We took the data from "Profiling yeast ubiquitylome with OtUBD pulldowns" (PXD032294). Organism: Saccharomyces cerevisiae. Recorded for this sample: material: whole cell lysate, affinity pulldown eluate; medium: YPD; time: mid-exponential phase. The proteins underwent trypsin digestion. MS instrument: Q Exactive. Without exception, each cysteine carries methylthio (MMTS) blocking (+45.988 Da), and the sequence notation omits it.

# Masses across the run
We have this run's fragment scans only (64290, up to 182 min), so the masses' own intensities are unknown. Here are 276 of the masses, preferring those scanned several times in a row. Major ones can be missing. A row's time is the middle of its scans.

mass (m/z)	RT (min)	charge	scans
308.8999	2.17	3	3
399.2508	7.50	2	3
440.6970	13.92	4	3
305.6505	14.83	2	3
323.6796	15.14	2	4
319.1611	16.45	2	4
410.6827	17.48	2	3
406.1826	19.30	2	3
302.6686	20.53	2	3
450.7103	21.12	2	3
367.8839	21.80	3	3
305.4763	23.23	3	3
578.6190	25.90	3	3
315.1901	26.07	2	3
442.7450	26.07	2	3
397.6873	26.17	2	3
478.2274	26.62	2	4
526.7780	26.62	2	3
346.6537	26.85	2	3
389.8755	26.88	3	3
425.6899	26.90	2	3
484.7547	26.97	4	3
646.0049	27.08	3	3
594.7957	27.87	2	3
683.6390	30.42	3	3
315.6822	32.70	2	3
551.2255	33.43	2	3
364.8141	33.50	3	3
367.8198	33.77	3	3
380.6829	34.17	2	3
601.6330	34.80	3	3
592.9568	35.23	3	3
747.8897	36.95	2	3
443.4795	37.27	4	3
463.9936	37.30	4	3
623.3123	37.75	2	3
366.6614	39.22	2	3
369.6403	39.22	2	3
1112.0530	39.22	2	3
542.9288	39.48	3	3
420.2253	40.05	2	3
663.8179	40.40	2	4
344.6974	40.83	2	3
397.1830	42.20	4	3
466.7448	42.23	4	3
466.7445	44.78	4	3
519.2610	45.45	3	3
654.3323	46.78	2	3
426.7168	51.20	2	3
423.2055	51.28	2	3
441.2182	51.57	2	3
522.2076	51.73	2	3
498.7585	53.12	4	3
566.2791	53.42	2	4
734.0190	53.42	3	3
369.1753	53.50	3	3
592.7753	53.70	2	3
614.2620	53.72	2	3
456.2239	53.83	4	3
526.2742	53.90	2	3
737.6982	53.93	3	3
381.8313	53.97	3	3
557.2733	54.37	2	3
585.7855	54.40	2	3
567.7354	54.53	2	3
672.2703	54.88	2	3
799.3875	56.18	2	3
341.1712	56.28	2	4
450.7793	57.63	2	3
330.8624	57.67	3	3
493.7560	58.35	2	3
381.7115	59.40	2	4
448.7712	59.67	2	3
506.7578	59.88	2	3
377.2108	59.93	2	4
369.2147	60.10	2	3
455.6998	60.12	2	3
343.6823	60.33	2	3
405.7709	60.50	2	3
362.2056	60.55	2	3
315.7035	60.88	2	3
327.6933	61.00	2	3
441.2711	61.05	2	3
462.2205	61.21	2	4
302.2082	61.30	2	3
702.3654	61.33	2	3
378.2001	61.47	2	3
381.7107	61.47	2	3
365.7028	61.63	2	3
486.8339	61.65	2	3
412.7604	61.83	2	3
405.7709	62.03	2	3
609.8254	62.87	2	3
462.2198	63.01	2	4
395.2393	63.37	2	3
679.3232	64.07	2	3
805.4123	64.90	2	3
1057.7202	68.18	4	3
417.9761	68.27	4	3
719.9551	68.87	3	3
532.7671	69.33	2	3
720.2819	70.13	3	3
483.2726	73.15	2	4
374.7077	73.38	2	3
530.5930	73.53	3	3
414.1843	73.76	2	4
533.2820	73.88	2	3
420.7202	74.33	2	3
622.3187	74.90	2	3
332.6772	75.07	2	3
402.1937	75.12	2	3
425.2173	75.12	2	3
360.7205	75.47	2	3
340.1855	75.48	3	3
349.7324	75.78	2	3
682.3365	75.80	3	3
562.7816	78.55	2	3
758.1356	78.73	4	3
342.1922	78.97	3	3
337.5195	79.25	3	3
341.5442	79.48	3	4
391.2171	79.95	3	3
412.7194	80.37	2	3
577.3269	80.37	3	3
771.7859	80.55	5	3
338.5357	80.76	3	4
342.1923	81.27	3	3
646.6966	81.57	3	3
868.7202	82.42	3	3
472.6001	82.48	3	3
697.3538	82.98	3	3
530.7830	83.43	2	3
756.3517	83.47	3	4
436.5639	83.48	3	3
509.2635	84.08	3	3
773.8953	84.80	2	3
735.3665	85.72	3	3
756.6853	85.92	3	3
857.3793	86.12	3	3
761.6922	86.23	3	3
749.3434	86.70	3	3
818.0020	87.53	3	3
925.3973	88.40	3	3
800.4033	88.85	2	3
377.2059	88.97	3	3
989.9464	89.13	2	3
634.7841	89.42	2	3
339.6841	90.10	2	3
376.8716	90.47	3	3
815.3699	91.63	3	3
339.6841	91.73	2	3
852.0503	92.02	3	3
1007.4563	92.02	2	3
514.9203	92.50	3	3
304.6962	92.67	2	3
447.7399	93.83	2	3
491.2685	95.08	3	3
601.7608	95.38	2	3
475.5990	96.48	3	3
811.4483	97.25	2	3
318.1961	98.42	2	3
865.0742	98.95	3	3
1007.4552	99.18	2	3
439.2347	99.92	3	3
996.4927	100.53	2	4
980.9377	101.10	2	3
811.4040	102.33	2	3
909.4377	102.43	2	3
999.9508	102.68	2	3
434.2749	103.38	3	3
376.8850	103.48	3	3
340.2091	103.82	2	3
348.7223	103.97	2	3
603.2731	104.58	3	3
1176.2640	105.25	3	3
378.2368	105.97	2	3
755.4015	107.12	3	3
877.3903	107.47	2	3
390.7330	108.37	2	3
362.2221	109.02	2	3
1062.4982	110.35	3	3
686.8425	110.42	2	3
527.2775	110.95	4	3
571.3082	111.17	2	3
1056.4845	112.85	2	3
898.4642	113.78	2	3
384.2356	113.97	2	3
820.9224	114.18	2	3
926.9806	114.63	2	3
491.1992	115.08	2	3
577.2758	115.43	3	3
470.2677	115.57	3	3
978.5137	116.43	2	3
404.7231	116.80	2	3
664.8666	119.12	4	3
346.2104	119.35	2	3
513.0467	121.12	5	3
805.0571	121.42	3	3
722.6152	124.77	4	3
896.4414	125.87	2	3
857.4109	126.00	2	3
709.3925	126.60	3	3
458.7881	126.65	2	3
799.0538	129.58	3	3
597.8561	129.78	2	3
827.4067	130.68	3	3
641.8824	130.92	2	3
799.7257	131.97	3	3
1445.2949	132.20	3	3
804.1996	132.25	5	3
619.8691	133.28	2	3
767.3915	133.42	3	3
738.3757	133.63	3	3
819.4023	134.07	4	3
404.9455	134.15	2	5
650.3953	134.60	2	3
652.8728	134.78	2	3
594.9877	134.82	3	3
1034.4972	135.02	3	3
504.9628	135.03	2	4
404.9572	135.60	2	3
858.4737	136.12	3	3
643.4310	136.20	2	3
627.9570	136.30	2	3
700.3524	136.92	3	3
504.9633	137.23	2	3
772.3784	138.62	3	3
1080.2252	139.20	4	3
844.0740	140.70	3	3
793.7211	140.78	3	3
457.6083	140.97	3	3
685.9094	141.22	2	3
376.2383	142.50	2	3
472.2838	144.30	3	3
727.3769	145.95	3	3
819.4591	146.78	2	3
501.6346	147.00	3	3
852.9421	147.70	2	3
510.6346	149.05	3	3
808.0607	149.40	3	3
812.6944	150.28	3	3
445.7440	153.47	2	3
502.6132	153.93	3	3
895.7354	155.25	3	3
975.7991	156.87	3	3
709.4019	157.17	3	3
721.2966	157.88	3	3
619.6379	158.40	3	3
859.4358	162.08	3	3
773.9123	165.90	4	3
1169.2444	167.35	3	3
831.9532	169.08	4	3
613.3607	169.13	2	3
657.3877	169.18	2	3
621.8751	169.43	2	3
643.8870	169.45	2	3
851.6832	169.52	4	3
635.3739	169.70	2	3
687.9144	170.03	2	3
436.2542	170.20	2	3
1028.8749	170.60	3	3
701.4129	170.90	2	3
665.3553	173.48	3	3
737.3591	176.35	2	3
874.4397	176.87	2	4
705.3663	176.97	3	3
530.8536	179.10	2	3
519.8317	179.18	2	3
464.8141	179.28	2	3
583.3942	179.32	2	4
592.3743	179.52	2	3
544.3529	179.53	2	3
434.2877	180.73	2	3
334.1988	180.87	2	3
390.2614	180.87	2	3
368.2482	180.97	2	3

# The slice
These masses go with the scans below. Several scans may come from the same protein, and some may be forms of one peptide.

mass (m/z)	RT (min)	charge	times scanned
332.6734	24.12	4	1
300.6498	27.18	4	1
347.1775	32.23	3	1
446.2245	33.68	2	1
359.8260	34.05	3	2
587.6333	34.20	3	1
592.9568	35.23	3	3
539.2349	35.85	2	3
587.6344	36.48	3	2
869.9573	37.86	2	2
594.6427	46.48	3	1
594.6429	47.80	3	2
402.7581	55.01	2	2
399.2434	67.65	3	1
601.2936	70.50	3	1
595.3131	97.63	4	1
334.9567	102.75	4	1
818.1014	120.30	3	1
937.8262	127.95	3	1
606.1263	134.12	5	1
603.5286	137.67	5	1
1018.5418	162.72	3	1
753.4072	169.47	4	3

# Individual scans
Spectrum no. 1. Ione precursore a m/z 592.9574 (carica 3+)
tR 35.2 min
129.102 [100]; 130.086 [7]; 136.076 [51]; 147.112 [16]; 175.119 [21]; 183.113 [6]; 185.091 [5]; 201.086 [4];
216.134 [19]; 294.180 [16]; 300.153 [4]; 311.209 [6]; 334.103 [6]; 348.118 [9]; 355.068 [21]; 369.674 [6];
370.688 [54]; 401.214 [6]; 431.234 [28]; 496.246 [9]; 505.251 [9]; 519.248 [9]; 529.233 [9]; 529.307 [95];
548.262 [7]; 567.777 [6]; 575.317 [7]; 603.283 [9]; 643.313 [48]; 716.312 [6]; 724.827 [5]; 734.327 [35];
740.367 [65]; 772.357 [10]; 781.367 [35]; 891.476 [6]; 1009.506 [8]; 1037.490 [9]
Annotation:
  175.119 y1
  431.234 y3
  643.313 y5
  740.367 y6
  370.688 y6²⁺
  603.283 y10²⁺
  724.827 y12²⁺
  781.367 y13²⁺
  216.134 b2
  1037.490 b9
  519.248 b9²⁺
  567.777 b10²⁺
  529.233 y4-NH3
  716.312 y12-NH3²⁺
  772.357 y13-H2O²⁺
  311.209 b3-H2O
Leading candidate: SKIQDKEGIPPDQQR with a calcium ion in place of two protons (+37.947 Da); the site is not settled (strong)

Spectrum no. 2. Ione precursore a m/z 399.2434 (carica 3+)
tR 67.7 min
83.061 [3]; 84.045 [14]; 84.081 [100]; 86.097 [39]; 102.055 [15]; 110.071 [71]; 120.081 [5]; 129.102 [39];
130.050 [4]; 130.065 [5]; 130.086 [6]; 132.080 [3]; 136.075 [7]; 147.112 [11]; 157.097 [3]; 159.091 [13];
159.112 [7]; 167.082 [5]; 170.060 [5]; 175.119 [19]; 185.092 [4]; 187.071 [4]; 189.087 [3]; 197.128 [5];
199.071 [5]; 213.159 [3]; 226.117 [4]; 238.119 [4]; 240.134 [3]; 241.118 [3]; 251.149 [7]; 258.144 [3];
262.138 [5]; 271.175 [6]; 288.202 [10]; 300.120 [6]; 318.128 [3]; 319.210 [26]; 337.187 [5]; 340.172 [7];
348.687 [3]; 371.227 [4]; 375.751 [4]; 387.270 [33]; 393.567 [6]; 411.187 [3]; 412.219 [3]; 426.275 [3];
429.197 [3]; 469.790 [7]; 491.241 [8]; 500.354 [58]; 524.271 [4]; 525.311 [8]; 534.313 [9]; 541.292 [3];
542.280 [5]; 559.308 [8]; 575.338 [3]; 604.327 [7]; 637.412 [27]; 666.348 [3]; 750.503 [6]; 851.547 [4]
Annotation:
  175.119 y1
  288.202 y2
  387.270 y3
  500.354 y4
  637.412 y5
  319.210 y5²⁺
  750.503 y6
  375.751 y6²⁺
  851.547 y7
  426.275 y7²⁺
  469.790 y8²⁺
  534.313 y9²⁺
  258.144 b2
  559.308 b5
  348.687 b6²⁺
  271.175 y2-NH3
  525.311 y9-H2O²⁺
  240.134 b2-H2O
  241.118 b2-NH3
  429.197 b4-NH3
  541.292 b5-H2O
  542.280 b5-NH3
  340.172 b6-NH3²⁺
  393.567 prec-NH3³⁺
  189.087 int ST
  213.159 int LV
  251.149 int LH
  300.120 int EST-H2O
  318.128 int EST
  84.045 immonium E-H2O
  84.081 immonium K-NH3
  86.097 immonium L/I
  102.055 immonium E
  110.071 immonium H
Leading candidate: KESTLHLVLR (very strong)

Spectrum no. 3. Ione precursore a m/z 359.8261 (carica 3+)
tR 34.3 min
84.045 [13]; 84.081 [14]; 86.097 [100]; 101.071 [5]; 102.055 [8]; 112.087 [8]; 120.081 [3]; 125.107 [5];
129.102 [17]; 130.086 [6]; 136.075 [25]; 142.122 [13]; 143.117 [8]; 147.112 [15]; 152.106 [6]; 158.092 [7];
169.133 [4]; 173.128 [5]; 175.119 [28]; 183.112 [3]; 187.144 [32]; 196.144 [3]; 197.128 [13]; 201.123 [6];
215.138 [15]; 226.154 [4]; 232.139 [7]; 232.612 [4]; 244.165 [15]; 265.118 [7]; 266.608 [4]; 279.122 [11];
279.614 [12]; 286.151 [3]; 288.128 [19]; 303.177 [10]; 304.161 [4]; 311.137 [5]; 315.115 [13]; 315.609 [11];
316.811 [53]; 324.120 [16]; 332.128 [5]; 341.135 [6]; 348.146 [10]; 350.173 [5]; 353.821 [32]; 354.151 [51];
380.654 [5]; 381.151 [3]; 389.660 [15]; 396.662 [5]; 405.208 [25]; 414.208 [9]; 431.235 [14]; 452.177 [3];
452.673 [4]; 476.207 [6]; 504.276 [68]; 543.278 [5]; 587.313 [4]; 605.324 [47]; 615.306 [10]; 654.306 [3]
Annotation:
  175.119 y1
  303.177 y2
  431.235 y3
  341.135 y5²⁺
  389.660 y6²⁺
  316.811 y8³⁺
  158.092 y1-NH3
  286.151 y2-NH3
  414.208 y3-NH3
  332.128 y5-H2O²⁺
  380.654 y6-H2O²⁺
  381.151 y6-NH3²⁺
  102.055 a1
  353.821 prec-H2O³⁺
  354.151 prec-NH3³⁺
  84.045 immonium E-H2O
  86.097 immonium L/I
  101.071 immonium Q
  112.087 immonium R-NH3
Leading candidate: EGIPPDQQR and a calcium ion in place of two protons (+37.947 Da), position not fixed by the fragments (moderate)

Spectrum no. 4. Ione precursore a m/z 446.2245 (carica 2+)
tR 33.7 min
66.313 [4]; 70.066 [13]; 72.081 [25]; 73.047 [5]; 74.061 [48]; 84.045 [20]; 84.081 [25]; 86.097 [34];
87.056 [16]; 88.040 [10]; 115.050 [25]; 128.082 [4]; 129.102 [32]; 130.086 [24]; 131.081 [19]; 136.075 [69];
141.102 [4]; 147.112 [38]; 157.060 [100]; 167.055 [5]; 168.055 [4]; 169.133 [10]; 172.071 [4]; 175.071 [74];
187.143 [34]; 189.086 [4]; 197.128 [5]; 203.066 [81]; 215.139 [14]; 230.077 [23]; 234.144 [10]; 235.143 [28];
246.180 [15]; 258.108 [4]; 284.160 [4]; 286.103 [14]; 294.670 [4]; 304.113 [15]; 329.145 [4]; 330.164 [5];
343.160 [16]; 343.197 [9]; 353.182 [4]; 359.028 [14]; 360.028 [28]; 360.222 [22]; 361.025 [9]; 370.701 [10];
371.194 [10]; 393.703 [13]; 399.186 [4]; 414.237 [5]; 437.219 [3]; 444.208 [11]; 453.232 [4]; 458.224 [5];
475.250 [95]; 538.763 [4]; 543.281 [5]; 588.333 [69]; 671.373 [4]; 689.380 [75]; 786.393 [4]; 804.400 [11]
Annotation:
  147.112 y1
  246.180 y2
  360.222 y3
  475.250 y4
  588.333 y5
  294.670 y5²⁺
  689.380 y6
  804.400 y7
  203.066 b2
  304.113 b3
  129.102 y1-H2O
  130.086 y1-NH3
  343.197 y3-NH3
  458.224 y4-NH3
  671.373 y6-H2O
  786.393 y7-H2O
  393.703 y7-H2O²⁺
  286.103 b3-H2O
  399.186 b4-H2O
  175.071 a2
  437.219 prec-H2O²⁺
  187.143 int TI-CO
  197.128 int TI-H2O
  215.139 int TI
  230.077 int DN
  329.145 int DNV
  330.164 int DTI
  343.160 int IDN
  444.208 int TIDN
  72.081 immonium V
  74.061 immonium T
  84.081 immonium K-NH3
  86.097 immonium L/I
  87.056 immonium N
  88.040 immonium D
Leading candidate: SDTIDNVK (very strong)

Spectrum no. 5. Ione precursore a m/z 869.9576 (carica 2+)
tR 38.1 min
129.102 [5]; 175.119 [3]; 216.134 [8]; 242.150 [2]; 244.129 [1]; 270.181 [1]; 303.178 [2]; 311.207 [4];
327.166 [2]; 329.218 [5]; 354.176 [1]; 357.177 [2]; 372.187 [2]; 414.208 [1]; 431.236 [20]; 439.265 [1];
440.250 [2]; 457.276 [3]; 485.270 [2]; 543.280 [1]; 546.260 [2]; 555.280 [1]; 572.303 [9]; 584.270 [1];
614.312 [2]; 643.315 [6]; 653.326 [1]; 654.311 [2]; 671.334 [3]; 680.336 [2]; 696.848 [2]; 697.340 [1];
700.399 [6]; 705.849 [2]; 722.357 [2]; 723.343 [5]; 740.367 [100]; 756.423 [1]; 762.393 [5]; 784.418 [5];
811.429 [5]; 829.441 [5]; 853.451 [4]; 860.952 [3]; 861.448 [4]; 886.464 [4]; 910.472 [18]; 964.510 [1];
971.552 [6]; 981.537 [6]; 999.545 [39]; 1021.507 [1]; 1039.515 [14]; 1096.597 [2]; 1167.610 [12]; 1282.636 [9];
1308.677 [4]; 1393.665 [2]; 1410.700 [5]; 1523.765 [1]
Against scan 1, the neutral mass is about 37.95 Da lighter. Shared peaks include scan 1's b2, y1, y3, y5 and y6. Shifted by that mass, divided by the ion's charge: scan 1's b9 to 999.545, y12²⁺ to 705.849, y13²⁺ to 762.393.
Annotation:
  175.119 y1
  303.178 y2
  431.236 y3
  546.260 y4
  643.315 y5
  740.367 y6
  853.451 y7
  910.472 y8
  1039.515 y9
  1167.610 y10
  1282.636 y11
  1410.700 y12
  705.849 y12²⁺
  762.393 y13²⁺
  216.134 b2
  329.218 b3
  457.276 b4
  572.303 b5
  700.399 b6
  829.441 b7
  886.464 b8
  999.545 b9
  1096.597 b10
  1308.677 b12
  414.208 y3-NH3
  722.357 y6-H2O
  723.343 y6-NH3
  1021.507 y9-H2O
  1393.665 y12-NH3
  696.848 y12-H2O²⁺
  697.340 y12-NH3²⁺
  311.207 b3-H2O
  439.265 b4-H2O
  440.250 b4-NH3
  555.280 b5-NH3
  811.429 b7-H2O
  981.537 b9-H2O
  971.552 a9
  860.952 prec-H2O²⁺
  861.448 prec-NH3²⁺
  242.150 int IQ
  244.129 int DK
  357.177 int IQD
  372.187 int QDK
  485.270 int KIQD
Leading candidate: SKIQDKEGIPPDQQR (very strong)

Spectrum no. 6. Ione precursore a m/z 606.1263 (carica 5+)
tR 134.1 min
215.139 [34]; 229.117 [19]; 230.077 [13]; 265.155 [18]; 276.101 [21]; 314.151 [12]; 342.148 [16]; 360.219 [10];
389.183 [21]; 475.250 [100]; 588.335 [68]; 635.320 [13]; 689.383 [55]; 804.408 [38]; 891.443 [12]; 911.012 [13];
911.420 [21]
Relative to scan 4, the neutral mass is about 2135.16 Da heavier. Shared peaks include scan 4's y3, y4, y5, y6 and y7.
Annotation:
  360.219 y3
  475.250 y4
  588.335 y5
  689.383 y6
  804.408 y7
  891.443 y8
  276.101 b2
  389.183 b3
  635.320 b5
  911.012 b16²⁺
  215.139 int TL
  229.117 int EV
  230.077 int DN
Leading candidate: M[Oxidation]QIFVKTLTGKTITLEVESSDTIDNVK (strong)

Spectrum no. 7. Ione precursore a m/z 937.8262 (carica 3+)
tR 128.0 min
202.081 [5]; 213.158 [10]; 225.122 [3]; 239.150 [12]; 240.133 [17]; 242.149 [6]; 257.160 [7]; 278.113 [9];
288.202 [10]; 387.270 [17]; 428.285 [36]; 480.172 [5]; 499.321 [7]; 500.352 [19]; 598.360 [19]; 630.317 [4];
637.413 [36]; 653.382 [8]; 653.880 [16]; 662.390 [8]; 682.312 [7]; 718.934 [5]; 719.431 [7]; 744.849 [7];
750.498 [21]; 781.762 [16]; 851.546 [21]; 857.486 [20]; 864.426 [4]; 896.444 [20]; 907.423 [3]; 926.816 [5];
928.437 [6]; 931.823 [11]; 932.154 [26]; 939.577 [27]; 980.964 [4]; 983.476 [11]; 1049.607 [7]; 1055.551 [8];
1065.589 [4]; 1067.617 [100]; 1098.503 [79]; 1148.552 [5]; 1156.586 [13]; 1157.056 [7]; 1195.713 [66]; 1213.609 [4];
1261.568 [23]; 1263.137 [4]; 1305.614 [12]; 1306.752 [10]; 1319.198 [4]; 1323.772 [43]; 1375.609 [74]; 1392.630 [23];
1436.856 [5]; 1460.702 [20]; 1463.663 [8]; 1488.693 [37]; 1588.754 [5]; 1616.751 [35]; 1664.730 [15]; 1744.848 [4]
Compared with scan 2, this peptide measures about 1615.75 Da heavier. Shared peaks include that scan's y2, y3, y4, y5, y6 and y7.
Annotation:
  288.202 y2
  387.270 y3
  500.352 y4
  637.413 y5
  750.498 y6
  851.546 y7
  1067.617 y9
  1195.713 y10
  598.360 y10²⁺
  1323.772 y11
  662.390 y11²⁺
  1436.856 y12
  718.934 y12²⁺
  857.486 y14²⁺
  225.122 b2
  682.312 b6
  896.444 b8
  983.476 b9
  1098.503 b10
  1261.568 b11
  1375.609 b12
  1488.693 b13
  744.849 b13²⁺
  1616.751 b14
  1744.848 b15
  980.964 b17²⁺
  1049.607 y9-H2O
  1306.752 y11-NH3
  653.382 y11-H2O²⁺
  653.880 y11-NH3²⁺
  928.437 b16-H2O²⁺
  1460.702 a13
  1588.754 a14
  931.823 prec-H2O³⁺
  932.154 prec-NH3³⁺
  213.158 int LV
  242.149 int IQ
  257.160 int QK
  278.113 int YN
  480.172 int SDYN
  719.431 y12²⁺ isotope
Leading candidate: [Gln->pyro-Glu]-QLEDGRTLSDYNIQKESTLHLVLR (very strong)

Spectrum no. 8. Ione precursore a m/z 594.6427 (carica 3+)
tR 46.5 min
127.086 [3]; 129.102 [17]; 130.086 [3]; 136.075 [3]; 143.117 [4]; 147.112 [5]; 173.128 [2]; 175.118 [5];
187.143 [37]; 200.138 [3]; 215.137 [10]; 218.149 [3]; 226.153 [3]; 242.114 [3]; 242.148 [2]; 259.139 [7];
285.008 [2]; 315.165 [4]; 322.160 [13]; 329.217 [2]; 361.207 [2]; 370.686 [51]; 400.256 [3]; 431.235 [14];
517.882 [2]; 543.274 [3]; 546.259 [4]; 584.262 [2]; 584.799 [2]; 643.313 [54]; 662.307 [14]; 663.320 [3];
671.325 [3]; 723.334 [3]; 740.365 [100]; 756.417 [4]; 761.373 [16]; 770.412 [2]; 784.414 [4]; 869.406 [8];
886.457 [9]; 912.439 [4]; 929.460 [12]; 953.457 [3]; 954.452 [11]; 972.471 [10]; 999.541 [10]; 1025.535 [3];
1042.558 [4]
Annotation:
  175.118 y1
  431.235 y3
  546.259 y4
  643.313 y5
  322.160 y5²⁺
  740.365 y6
  370.686 y6²⁺
  259.139 b2
  929.460 b8
  723.334 y6-NH3
  242.114 b2-NH3
  912.439 b8-NH3
  242.148 int IQ
  315.165 int KEG
Leading candidate: SK[Carbamyl]IQDKEGIPPDQQR (weak) or SKIQDK[Carbamyl]EGIPPDQQR (very weak) or [Carbamyl]-SKIQDKEGIPPDQQR (very weak)
Localization is not certain.

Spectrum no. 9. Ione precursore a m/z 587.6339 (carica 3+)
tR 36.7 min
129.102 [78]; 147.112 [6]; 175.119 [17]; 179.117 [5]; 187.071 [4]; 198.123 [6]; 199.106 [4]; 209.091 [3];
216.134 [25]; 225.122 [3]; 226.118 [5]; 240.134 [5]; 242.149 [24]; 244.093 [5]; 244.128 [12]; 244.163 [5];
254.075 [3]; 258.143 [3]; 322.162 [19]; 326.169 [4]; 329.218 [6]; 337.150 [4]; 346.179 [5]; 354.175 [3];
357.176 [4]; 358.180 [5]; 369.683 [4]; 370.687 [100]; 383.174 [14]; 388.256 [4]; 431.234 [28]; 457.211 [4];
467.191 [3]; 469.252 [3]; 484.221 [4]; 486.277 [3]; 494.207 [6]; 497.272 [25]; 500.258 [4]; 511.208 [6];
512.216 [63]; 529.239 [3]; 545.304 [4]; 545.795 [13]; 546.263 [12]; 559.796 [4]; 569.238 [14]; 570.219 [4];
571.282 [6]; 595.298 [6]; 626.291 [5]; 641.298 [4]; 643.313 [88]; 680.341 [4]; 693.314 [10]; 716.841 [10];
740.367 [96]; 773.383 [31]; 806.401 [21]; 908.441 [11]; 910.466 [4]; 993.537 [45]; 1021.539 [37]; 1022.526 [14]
Relative to scan 5, this peptide measures about 21.98 Da heavier. Shared peaks include that scan's b2, b3, y1, y3, y4, y5, y6 and y8. Shifted by that mass, divided by the ion's charge: that scan's b8 to 908.441, y12²⁺ to 716.841, y13²⁺ to 773.383.
Annotation:
  175.119 y1
  431.234 y3
  546.263 y4
  643.313 y5
  322.162 y5²⁺
  740.367 y6
  370.687 y6²⁺
  910.466 y8
  595.298 y10²⁺
  716.841 y12²⁺
  773.383 y13²⁺
  216.134 b2
  329.218 b3
  908.441 b8
  559.796 b10²⁺
  529.239 y4-NH3
  626.291 y5-NH3
  198.123 b2-H2O
  199.106 b2-NH3
  242.149 int IQ
  244.093 int QD
  244.128 int DK
  337.150 int KE[Cation:Na]G
  357.176 int IQD
Leading candidate: SKIQDKEGIPPDQQR and a sodium ion in place of a proton (+21.982 Da), position not fixed by the fragments (strong)

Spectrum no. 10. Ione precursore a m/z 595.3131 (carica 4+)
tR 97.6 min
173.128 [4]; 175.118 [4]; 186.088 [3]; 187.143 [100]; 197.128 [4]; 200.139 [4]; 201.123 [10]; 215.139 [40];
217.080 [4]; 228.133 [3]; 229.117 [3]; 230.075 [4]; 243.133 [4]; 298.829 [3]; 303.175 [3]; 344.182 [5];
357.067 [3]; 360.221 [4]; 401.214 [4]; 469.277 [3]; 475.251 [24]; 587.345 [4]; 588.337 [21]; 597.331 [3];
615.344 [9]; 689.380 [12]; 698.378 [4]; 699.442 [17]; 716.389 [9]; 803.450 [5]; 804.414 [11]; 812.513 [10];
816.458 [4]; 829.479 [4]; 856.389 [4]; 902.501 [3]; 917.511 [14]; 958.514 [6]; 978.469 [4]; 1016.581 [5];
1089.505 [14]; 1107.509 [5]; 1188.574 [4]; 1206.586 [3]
Relative to scan 4, the neutral mass is about 1486.79 Da heavier. Recurring here: that scan's y3, y4, y5, y6 and y7.
Annotation:
  360.221 y3
  475.251 y4
  588.337 y5
  689.380 y6
  804.414 y7
  978.469 y9
  1107.509 y10
  1206.586 y11
  215.139 b2
  615.344 b5
  716.389 b6
  829.479 b7
  1089.505 y10-H2O
  1188.574 y11-H2O
  197.128 b2-H2O
  597.331 b5-H2O
  698.378 b6-H2O
  187.143 a2
  587.345 a5
  201.123 int EV-CO
  217.080 int ES
  229.117 int EV
  230.075 int DN
  243.133 int LE
  344.182 int TLE
  401.214 int TGK[GG]
Leading candidate: TLTGK[GG]TITLEVESSDTIDNVK (strong)

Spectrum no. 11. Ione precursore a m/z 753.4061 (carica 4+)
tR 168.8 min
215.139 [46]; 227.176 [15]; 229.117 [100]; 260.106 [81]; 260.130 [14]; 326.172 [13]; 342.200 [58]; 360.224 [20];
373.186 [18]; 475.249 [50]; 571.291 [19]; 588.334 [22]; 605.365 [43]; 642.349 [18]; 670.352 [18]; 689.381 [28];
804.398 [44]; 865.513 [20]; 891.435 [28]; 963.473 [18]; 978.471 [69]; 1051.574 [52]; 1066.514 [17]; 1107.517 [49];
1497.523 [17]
Against scan 6, this peptide measures about 16.00 Da lighter. The peaks in common include that scan's y3, y4, y5, y6, y7 and y8. Shifted by that mass: that scan's b2 to 260.106, b3 to 373.186.
Annotation:
  360.224 y3
  475.249 y4
  588.334 y5
  689.381 y6
  804.398 y7
  891.435 y8
  978.471 y9
  1107.517 y10
  260.106 b2
  373.186 b3
  1051.574 b19-H2O²⁺
  215.139 int TL
  229.117 int EV
  342.200 int LEV
Leading candidate: MQIFVKTLTGKTITLEVESSDTIDNVK (strong)

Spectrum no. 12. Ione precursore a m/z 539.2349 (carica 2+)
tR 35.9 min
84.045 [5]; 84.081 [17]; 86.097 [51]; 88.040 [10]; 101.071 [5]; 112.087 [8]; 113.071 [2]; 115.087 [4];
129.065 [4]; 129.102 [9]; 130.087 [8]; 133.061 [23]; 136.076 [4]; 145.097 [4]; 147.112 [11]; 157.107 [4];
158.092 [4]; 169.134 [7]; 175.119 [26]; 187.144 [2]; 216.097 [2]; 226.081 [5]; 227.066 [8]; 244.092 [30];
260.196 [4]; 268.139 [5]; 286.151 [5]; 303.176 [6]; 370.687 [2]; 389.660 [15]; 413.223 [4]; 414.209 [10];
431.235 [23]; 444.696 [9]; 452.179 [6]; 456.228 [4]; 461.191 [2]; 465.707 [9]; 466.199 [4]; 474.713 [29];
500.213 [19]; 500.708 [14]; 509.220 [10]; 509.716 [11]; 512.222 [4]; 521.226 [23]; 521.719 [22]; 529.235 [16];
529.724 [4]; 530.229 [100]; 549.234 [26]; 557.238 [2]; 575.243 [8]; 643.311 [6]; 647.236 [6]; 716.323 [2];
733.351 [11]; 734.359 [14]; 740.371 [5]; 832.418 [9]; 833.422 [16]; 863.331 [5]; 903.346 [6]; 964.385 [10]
Compared with scan 1, the neutral mass is about 699.40 Da lighter. Shared peaks include that scan's y1, y3, y5, y6 and y6²⁺.
Annotation:
  175.119 y1
  303.176 y2
  431.235 y3
  643.311 y5
  740.371 y6
  370.687 y6²⁺
  647.236 b6
  903.346 b8
  157.107 y1-H2O
  158.092 y1-NH3
  286.151 y2-NH3
  413.223 y3-H2O
  414.209 y3-NH3
  529.235 y4-NH3
  530.229 prec-H2O²⁺
  84.045 immonium Q-NH3
  86.097 immonium L/I
  88.040 immonium D
  101.071 immonium Q
  112.087 immonium R-NH3
Leading candidate: EGIPPDQQR + a calcium ion in place of two protons (+37.947 Da) (site open) (strong)

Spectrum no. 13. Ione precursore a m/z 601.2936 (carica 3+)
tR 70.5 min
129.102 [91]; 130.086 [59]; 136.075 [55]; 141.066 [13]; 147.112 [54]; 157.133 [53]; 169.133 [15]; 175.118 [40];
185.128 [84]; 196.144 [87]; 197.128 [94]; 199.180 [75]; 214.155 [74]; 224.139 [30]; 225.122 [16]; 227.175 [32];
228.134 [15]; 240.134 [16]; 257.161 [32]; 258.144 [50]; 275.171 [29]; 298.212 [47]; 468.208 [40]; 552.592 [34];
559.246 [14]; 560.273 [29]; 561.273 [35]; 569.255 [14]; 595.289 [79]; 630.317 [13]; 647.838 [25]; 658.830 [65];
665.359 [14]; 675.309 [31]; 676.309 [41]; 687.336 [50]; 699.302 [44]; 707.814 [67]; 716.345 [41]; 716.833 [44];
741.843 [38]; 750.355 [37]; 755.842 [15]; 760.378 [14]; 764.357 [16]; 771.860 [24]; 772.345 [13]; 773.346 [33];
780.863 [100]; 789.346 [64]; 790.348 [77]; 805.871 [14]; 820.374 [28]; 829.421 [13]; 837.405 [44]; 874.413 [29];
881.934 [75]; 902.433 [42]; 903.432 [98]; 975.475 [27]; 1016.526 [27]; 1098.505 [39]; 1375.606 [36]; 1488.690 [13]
Annotation:
  147.112 y1
  275.171 y2
  665.359 y5
  630.317 y10²⁺
  658.830 y11²⁺
  716.345 y12²⁺
  780.863 y13²⁺
  837.405 y14²⁺
  569.255 b10²⁺
  707.814 b12²⁺
  764.357 b13²⁺
  129.102 y1-H2O
  130.086 y1-NH3
  257.161 y2-H2O
  258.144 y2-NH3
  771.860 y13-H2O²⁺
  772.345 y13-NH3²⁺
  224.139 b2-H2O
  225.122 b2-NH3
  468.208 b4-H2O
  699.302 b12-NH3²⁺
  755.842 b13-NH3²⁺
  214.155 a2
  595.289 prec-H2O³⁺
  136.075 immonium Y
Leading candidate: QLEDGRTLSDYNIQK with a sodium ion in place of a proton (+21.982 Da); the site is not settled (strong)

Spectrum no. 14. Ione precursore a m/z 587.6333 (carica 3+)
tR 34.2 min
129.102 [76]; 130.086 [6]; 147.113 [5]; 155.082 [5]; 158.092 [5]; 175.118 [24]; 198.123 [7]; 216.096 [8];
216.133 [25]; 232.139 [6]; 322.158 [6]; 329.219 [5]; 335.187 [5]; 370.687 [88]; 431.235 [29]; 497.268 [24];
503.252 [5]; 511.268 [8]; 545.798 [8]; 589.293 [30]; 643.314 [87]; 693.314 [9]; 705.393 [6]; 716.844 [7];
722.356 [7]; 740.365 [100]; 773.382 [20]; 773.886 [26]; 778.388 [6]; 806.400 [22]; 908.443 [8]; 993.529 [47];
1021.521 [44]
Same precursor as scan 9, but 3 min earlier. A modification may sit on another residue here, which would move the fragments between the two sites. Recurring here: scan 9's y1, y3, y5, y5²⁺, y6, y6²⁺, y12²⁺ and y13²⁺.
Annotation:
  175.118 y1
  431.235 y3
  643.314 y5
  322.158 y5²⁺
  740.365 y6
  370.687 y6²⁺
  716.844 y12²⁺
  773.382 y13²⁺
  216.133 b2
  329.219 b3
  908.443 b8
  1021.521 b9
  511.268 b9²⁺
  158.092 y1-NH3
  722.356 y6-H2O
  198.123 b2-H2O
  993.529 a9
  773.886 y13²⁺ isotope
Leading candidate: SKIQDKEGIPPDQQR and a sodium ion in place of a proton (+21.982 Da), position not fixed by the fragments (strong)

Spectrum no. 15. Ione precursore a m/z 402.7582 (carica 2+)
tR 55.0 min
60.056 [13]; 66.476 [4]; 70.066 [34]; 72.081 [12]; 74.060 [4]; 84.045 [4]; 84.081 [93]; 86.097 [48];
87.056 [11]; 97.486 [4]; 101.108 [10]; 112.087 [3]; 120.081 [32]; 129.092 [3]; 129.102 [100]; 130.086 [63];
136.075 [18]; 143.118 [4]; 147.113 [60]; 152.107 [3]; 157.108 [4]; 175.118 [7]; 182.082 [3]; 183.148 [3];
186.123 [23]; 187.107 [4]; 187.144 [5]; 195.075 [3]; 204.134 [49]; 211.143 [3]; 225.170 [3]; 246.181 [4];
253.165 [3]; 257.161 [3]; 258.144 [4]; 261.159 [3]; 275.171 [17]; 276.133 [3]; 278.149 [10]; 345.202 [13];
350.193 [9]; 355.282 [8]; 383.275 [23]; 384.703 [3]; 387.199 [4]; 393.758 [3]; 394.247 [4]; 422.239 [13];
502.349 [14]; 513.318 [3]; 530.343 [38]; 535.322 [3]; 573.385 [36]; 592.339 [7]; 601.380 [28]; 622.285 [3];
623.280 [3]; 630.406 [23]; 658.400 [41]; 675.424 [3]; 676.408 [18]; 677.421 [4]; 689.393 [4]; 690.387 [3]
Annotation:
  147.113 y1
  204.134 y2
  275.171 y3
  422.239 y4
  535.322 y5
  383.275 b3
  530.343 b4
  601.380 b5
  658.400 b6
  129.102 y1-H2O
  130.086 y1-NH3
  186.123 y2-H2O
  187.107 y2-NH3
  258.144 y3-NH3
  253.165 b2-NH3
  513.318 b4-NH3
  257.161 b4-NH3²⁺
  355.282 a3
  502.349 a4
  573.385 a5
  630.406 a6
  394.247 prec-NH3²⁺
  261.159 int IF
  276.133 int FAG
  84.081 immonium K-NH3
  86.097 immonium L/I
  101.108 immonium K
  112.087 immonium R-NH3
  120.081 immonium F
Leading candidate: RLIFAGK (very strong)

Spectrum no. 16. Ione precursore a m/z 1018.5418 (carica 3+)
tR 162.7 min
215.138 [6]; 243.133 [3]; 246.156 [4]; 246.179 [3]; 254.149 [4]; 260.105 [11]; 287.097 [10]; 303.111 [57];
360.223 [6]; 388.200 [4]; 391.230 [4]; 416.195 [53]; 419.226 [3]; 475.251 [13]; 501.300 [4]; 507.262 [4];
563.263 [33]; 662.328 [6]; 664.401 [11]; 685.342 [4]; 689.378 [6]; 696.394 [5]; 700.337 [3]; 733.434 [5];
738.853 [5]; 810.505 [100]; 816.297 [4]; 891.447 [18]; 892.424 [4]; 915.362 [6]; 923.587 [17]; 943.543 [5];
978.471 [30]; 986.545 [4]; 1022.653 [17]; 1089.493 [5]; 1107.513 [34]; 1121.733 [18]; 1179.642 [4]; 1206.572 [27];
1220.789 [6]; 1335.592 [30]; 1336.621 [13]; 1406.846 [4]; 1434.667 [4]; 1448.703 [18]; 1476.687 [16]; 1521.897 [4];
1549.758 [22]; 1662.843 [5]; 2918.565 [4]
Against scan 11, this peptide measures about 43.01 Da heavier. The peaks in common include that scan's y3, y4, y6, y8, y9 and y10. Shifted by that mass: that scan's b2 to 303.111, b3 to 416.195.
Annotation:
  246.179 y2
  360.223 y3
  475.251 y4
  689.378 y6
  891.447 y8
  978.471 y9
  1107.513 y10
  1206.572 y11
  1448.703 y13
  1549.758 y14
  1662.843 y15
  303.111 b2
  416.195 b3
  563.263 b4
  662.328 b5
  696.394 b12²⁺
  1089.493 y10-H2O
  986.545 b8-H2O
  388.200 a3
  215.138 int TL
  243.133 int LE
Leading candidate: [Carbamyl]-MQIFVKTLTGKTITLEVESSDTIDNVK (strong)

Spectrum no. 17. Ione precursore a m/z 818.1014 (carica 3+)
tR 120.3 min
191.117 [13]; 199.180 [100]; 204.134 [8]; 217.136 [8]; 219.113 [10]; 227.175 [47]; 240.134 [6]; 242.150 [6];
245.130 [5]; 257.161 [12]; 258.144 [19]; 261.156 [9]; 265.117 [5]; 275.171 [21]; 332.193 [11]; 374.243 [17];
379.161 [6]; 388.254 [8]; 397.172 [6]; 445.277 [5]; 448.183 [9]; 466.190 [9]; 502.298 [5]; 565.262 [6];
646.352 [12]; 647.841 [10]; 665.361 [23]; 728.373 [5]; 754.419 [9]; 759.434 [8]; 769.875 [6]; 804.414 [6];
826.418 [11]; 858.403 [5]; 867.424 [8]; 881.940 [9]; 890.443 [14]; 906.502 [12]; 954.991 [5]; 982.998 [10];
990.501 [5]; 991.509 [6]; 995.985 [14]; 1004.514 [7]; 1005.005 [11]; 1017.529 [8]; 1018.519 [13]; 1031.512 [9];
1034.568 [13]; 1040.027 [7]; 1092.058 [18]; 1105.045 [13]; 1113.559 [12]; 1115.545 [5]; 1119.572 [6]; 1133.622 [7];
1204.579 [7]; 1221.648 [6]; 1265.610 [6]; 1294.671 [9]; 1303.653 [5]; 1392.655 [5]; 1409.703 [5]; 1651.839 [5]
Annotation:
  275.171 y2
  388.254 y3
  665.361 y5
  867.424 y7
  1294.671 y11
  647.841 y11²⁺
  1409.703 y12
  769.875 y13²⁺
  1651.839 y14
  826.418 y14²⁺
  890.443 y15²⁺
  1004.514 y17²⁺
  1040.027 y18²⁺
  1113.559 y19²⁺
  227.175 b2
  374.243 b3
  445.277 b4
  502.298 b5
  257.161 y2-H2O
  258.144 y2-NH3
  881.940 y15-NH3²⁺
  995.985 y17-NH3²⁺
  1031.512 y18-NH3²⁺
  1105.045 y19-NH3²⁺
  199.180 a2
  191.117 int FA-CO
  219.113 int FA
  242.150 int QL
Leading candidate: LIFAGK[Carbamyl]QLEDGRTLSDYNIQK (strong)

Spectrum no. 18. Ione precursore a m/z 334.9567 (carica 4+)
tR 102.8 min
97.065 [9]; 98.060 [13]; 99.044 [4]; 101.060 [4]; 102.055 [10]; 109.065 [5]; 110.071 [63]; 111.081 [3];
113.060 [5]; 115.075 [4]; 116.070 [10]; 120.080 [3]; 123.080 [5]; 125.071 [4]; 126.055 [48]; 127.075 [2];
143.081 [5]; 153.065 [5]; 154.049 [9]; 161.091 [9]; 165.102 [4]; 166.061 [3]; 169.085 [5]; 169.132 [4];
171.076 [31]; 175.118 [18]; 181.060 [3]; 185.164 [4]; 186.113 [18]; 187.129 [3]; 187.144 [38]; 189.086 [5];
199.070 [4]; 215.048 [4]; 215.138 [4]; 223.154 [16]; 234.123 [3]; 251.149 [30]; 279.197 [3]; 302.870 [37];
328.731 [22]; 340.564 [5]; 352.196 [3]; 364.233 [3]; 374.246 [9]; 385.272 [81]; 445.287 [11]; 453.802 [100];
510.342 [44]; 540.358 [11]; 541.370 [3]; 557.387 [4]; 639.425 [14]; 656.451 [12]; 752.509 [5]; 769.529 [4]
Annotation:
  175.118 y1
  557.387 y4
  279.197 y4²⁺
  656.451 y5
  328.731 y5²⁺
  769.529 y6
  385.272 y6²⁺
  453.802 y7²⁺
  302.870 y7³⁺
  510.342 y8²⁺
  340.564 y8³⁺
  374.246 y9³⁺
  540.358 y4-NH3
  639.425 y5-NH3
  752.509 y6-NH3
  445.287 y7-NH3²⁺
  199.070 b2-H2O
  102.055 a1
  189.086 a2
  187.144 int TL-CO
  215.138 int TL
  223.154 int LH-CO
  251.149 int LH
  352.196 int TLH
  364.233 int LHL
  110.071 immonium H
Leading candidate: ESTLHLVLRLR (very strong)

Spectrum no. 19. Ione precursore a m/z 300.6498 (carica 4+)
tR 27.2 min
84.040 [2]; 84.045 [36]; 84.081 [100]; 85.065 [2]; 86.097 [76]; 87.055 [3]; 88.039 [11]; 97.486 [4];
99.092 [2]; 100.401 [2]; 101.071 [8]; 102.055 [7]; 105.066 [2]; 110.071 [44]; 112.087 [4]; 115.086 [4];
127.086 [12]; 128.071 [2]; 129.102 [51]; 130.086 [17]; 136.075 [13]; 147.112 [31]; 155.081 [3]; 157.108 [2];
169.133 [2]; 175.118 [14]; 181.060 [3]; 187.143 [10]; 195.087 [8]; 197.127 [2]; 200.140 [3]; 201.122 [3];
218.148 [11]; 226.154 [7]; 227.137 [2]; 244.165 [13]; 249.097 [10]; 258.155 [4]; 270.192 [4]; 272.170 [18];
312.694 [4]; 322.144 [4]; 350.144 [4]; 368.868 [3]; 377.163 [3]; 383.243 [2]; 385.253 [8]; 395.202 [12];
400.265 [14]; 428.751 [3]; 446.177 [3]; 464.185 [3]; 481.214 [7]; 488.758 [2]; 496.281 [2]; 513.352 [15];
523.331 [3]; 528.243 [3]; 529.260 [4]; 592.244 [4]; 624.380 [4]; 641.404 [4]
Annotation:
  147.112 y1
  244.165 y2
  400.265 y3
  513.352 y4
  641.404 y5
  428.751 y7²⁺
  129.102 y1-H2O
  130.086 y1-NH3
  226.154 y2-H2O
  227.137 y2-NH3
  383.243 y3-NH3
  624.380 y5-NH3
  312.694 y5-NH3²⁺
  481.214 int HTNQ
  84.045 immonium Q-NH3
  84.081 immonium K-NH3
  86.097 immonium L/I
  87.055 immonium N
  101.071 immonium Q
  110.071 immonium H
  112.087 immonium R-NH3
Leading candidate: CGHTNQLRPK (very strong)

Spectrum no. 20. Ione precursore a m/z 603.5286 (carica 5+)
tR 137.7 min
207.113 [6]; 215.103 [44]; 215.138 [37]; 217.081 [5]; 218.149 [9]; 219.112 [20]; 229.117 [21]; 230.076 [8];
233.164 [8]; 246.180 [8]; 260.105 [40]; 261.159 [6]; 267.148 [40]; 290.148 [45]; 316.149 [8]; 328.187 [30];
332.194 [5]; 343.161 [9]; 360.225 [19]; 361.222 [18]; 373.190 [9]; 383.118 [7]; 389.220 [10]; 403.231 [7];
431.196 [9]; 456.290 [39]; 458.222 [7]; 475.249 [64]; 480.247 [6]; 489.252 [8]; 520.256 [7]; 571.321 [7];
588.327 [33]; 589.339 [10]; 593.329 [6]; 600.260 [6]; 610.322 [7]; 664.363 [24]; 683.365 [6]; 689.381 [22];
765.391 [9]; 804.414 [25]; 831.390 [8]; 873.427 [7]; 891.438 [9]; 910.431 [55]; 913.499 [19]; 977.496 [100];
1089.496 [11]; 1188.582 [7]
Annotation:
  246.180 y2
  360.225 y3
  475.249 y4
  588.327 y5
  689.381 y6
  804.414 y7
  891.438 y8
  260.105 b2
  373.190 b3
  520.256 b4
  458.222 y4-NH3
  873.427 y8-H2O
  1089.496 y10-H2O
  316.149 int VES
  343.161 int IDN
  389.220 int QIF
Leading candidate: MQIFVKTLTGKTITLEVESSDTIDNVK via the M+3 peak (strong)

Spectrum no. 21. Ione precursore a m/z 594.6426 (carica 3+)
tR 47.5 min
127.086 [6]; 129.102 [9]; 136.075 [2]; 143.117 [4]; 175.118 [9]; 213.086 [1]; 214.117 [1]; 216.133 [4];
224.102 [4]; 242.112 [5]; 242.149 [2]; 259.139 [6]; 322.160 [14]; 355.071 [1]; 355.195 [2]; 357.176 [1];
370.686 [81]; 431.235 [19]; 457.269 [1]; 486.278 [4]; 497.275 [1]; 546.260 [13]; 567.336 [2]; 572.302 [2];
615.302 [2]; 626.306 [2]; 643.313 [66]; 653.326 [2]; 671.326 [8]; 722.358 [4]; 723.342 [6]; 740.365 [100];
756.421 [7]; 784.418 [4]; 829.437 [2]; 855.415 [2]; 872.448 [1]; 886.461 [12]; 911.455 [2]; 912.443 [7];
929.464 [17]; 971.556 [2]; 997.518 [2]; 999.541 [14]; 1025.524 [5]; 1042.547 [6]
Annotation:
  175.118 y1
  431.235 y3
  546.260 y4
  643.313 y5
  322.160 y5²⁺
  740.365 y6
  370.686 y6²⁺
  216.133 b2
  572.302 b5
  872.448 b7
  929.464 b8
  1042.547 b9
  722.358 y6-H2O
  723.342 y6-NH3
  855.415 b7-NH3
  911.455 b8-H2O
  912.443 b8-NH3
  1025.524 b9-NH3
  213.086 int PD
  242.149 int IQ
  357.176 int IQD
Leading candidate: SKIQDK[Carbamyl]EGIPPDQQR (weak) or [Carbamyl]-SKIQDKEGIPPDQQR (very weak) or SK[Carbamyl]IQDKEGIPPDQQR (very weak)
Localization is not certain.

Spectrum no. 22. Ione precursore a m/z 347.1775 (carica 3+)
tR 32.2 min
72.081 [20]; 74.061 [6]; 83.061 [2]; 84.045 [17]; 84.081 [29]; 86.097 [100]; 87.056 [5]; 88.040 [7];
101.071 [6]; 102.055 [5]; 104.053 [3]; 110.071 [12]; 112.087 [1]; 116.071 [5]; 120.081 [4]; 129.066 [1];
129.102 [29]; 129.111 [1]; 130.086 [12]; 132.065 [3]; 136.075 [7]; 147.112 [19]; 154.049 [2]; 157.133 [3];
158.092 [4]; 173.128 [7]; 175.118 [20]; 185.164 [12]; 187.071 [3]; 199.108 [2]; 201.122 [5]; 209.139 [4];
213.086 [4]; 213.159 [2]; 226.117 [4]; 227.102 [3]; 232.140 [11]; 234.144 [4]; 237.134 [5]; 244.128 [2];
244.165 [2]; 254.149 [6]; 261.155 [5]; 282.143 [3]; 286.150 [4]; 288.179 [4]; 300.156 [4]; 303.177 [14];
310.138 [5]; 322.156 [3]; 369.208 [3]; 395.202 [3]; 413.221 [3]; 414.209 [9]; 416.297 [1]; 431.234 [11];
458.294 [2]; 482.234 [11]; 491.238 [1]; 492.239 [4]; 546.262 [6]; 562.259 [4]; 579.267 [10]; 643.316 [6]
Compared with scan 12, this peptide measures about 37.94 Da lighter. Shared peaks include scan 12's y1, y2, y3 and y5.
Annotation:
  175.118 y1
  303.177 y2
  431.234 y3
  546.262 y4
  643.316 y5
  187.071 b2
  300.156 b3
  158.092 y1-NH3
  286.150 y2-NH3
  413.221 y3-H2O
  414.209 y3-NH3
  282.143 b3-H2O
  102.055 a1
  310.138 int PPD
  84.045 immonium E-H2O
  86.097 immonium L/I
  88.040 immonium D
  101.071 immonium Q
  112.087 immonium R-NH3
Leading candidate: EGIPPDQQR (very strong)

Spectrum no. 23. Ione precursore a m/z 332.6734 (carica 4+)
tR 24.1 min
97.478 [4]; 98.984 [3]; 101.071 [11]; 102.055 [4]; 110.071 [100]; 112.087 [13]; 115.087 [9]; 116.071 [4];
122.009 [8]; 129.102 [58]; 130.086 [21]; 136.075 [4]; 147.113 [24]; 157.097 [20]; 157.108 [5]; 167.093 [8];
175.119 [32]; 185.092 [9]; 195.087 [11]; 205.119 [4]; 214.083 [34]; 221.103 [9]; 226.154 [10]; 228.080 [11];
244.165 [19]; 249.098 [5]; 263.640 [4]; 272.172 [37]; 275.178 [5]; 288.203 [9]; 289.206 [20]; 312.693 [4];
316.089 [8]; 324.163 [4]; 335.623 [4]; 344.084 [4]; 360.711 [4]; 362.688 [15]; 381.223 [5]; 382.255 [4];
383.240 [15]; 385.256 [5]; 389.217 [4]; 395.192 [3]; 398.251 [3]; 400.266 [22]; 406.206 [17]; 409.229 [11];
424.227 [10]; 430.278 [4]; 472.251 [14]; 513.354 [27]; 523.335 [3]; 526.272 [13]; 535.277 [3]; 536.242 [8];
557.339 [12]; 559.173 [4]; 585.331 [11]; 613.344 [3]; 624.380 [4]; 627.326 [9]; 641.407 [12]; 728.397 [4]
Against scan 19, the neutral mass is about 128.09 Da heavier. The peaks in common include that scan's y1, y2, y3, y4 and y5.
Annotation:
  147.113 y1
  244.165 y2
  400.266 y3
  513.354 y4
  641.407 y5
  129.102 y1-H2O
  130.086 y1-NH3
  226.154 y2-H2O
  382.255 y3-H2O
  383.240 y3-NH3
  624.380 y5-NH3
  312.693 y5-NH3²⁺
  228.080 b4-NH3²⁺
  335.623 b6-NH3²⁺
  344.084 int CGH
  398.251 int QLR
  101.071 immonium Q
  110.071 immonium H
  112.087 immonium R-NH3
Leading candidate: KCGHTNQLRPK (very strong)

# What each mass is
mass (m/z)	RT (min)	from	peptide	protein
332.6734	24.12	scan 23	KCGHTNQLRPK	RPL40A
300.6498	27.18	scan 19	CGHTNQLRPK	RPL40A
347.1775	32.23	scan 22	EGIPPDQQR	RPL40A (or a close relative)
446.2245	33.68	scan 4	SDTIDNVK	RPL40A (or a close relative)
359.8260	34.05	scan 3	EGIPPDQQR with a calcium ion in place of two protons (+37.947 Da) (unlocalised) (uncertain)	RPL40A (or a close relative), if the peptide is right
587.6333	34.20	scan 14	SKIQDKEGIPPDQQR and a sodium ion in place of a proton (+21.982 Da), position not fixed by the fragments	RPL40A (or a close relative)
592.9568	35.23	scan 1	SKIQDKEGIPPDQQR with a calcium ion in place of two protons (+37.947 Da); the site is not settled	RPL40A (or a close relative)
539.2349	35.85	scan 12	EGIPPDQQR + a calcium ion in place of two protons (+37.947 Da) (site open)	RPL40A (or a close relative)
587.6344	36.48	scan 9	SKIQDKEGIPPDQQR + a sodium ion in place of a proton (+21.982 Da) (site open)	RPL40A (or a close relative)
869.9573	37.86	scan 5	SKIQDKEGIPPDQQR	RPL40A (or a close relative)
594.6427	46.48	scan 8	SK[Carbamyl]IQDKEGIPPDQQR (site uncertain)	RPL40A (or a close relative)
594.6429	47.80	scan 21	SKIQDK[Carbamyl]EGIPPDQQR (site uncertain)	RPL40A (or a close relative)
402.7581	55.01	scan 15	RLIFAGK	RPL40A (or a close relative)
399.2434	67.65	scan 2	KESTLHLVLR	RPL40A (or a close relative)
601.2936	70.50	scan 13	QLEDGRTLSDYNIQK, carrying a sodium ion in place of a proton (+21.982 Da) at an undetermined site	RPL40A (or a close relative)
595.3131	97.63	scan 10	TLTGK[GG]TITLEVESSDTIDNVK	RPL40A (or a close relative)
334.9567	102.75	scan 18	ESTLHLVLRLR	RPL40A (or a close relative)
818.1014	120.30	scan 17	LIFAGK[Carbamyl]QLEDGRTLSDYNIQK	RPL40A (or a close relative)
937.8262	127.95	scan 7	[Gln->pyro-Glu]-QLEDGRTLSDYNIQKESTLHLVLR	RPL40A (or a close relative)
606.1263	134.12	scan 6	M[Oxidation]QIFVKTLTGKTITLEVESSDTIDNVK	RPL40A (or a close relative)
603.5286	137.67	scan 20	MQIFVKTLTGKTITLEVESSDTIDNVK via the M+3 peak	RPL40A (or a close relative)
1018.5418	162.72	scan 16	[Carbamyl]-MQIFVKTLTGKTITLEVESSDTIDNVK	RPL40A (or a close relative)
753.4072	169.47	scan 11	MQIFVKTLTGKTITLEVESSDTIDNVK	RPL40A (or a close relative)

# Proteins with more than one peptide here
- Scans 1, 2, 4, 5, 6, 7, 8, 9, 10, 11, 12, 13, 14, 15, 16, 17, 18, 19, 20, 21, 22 and 23: 13 peptides of Ubiquitin-ribosomal protein eL40A fusion protein (RPL40A, P0CH08). These scans cover residues 1-74 and 114-124 of its 128 residues. 11 of the peptides could also come from a close relative. Scan 3 may belong here too.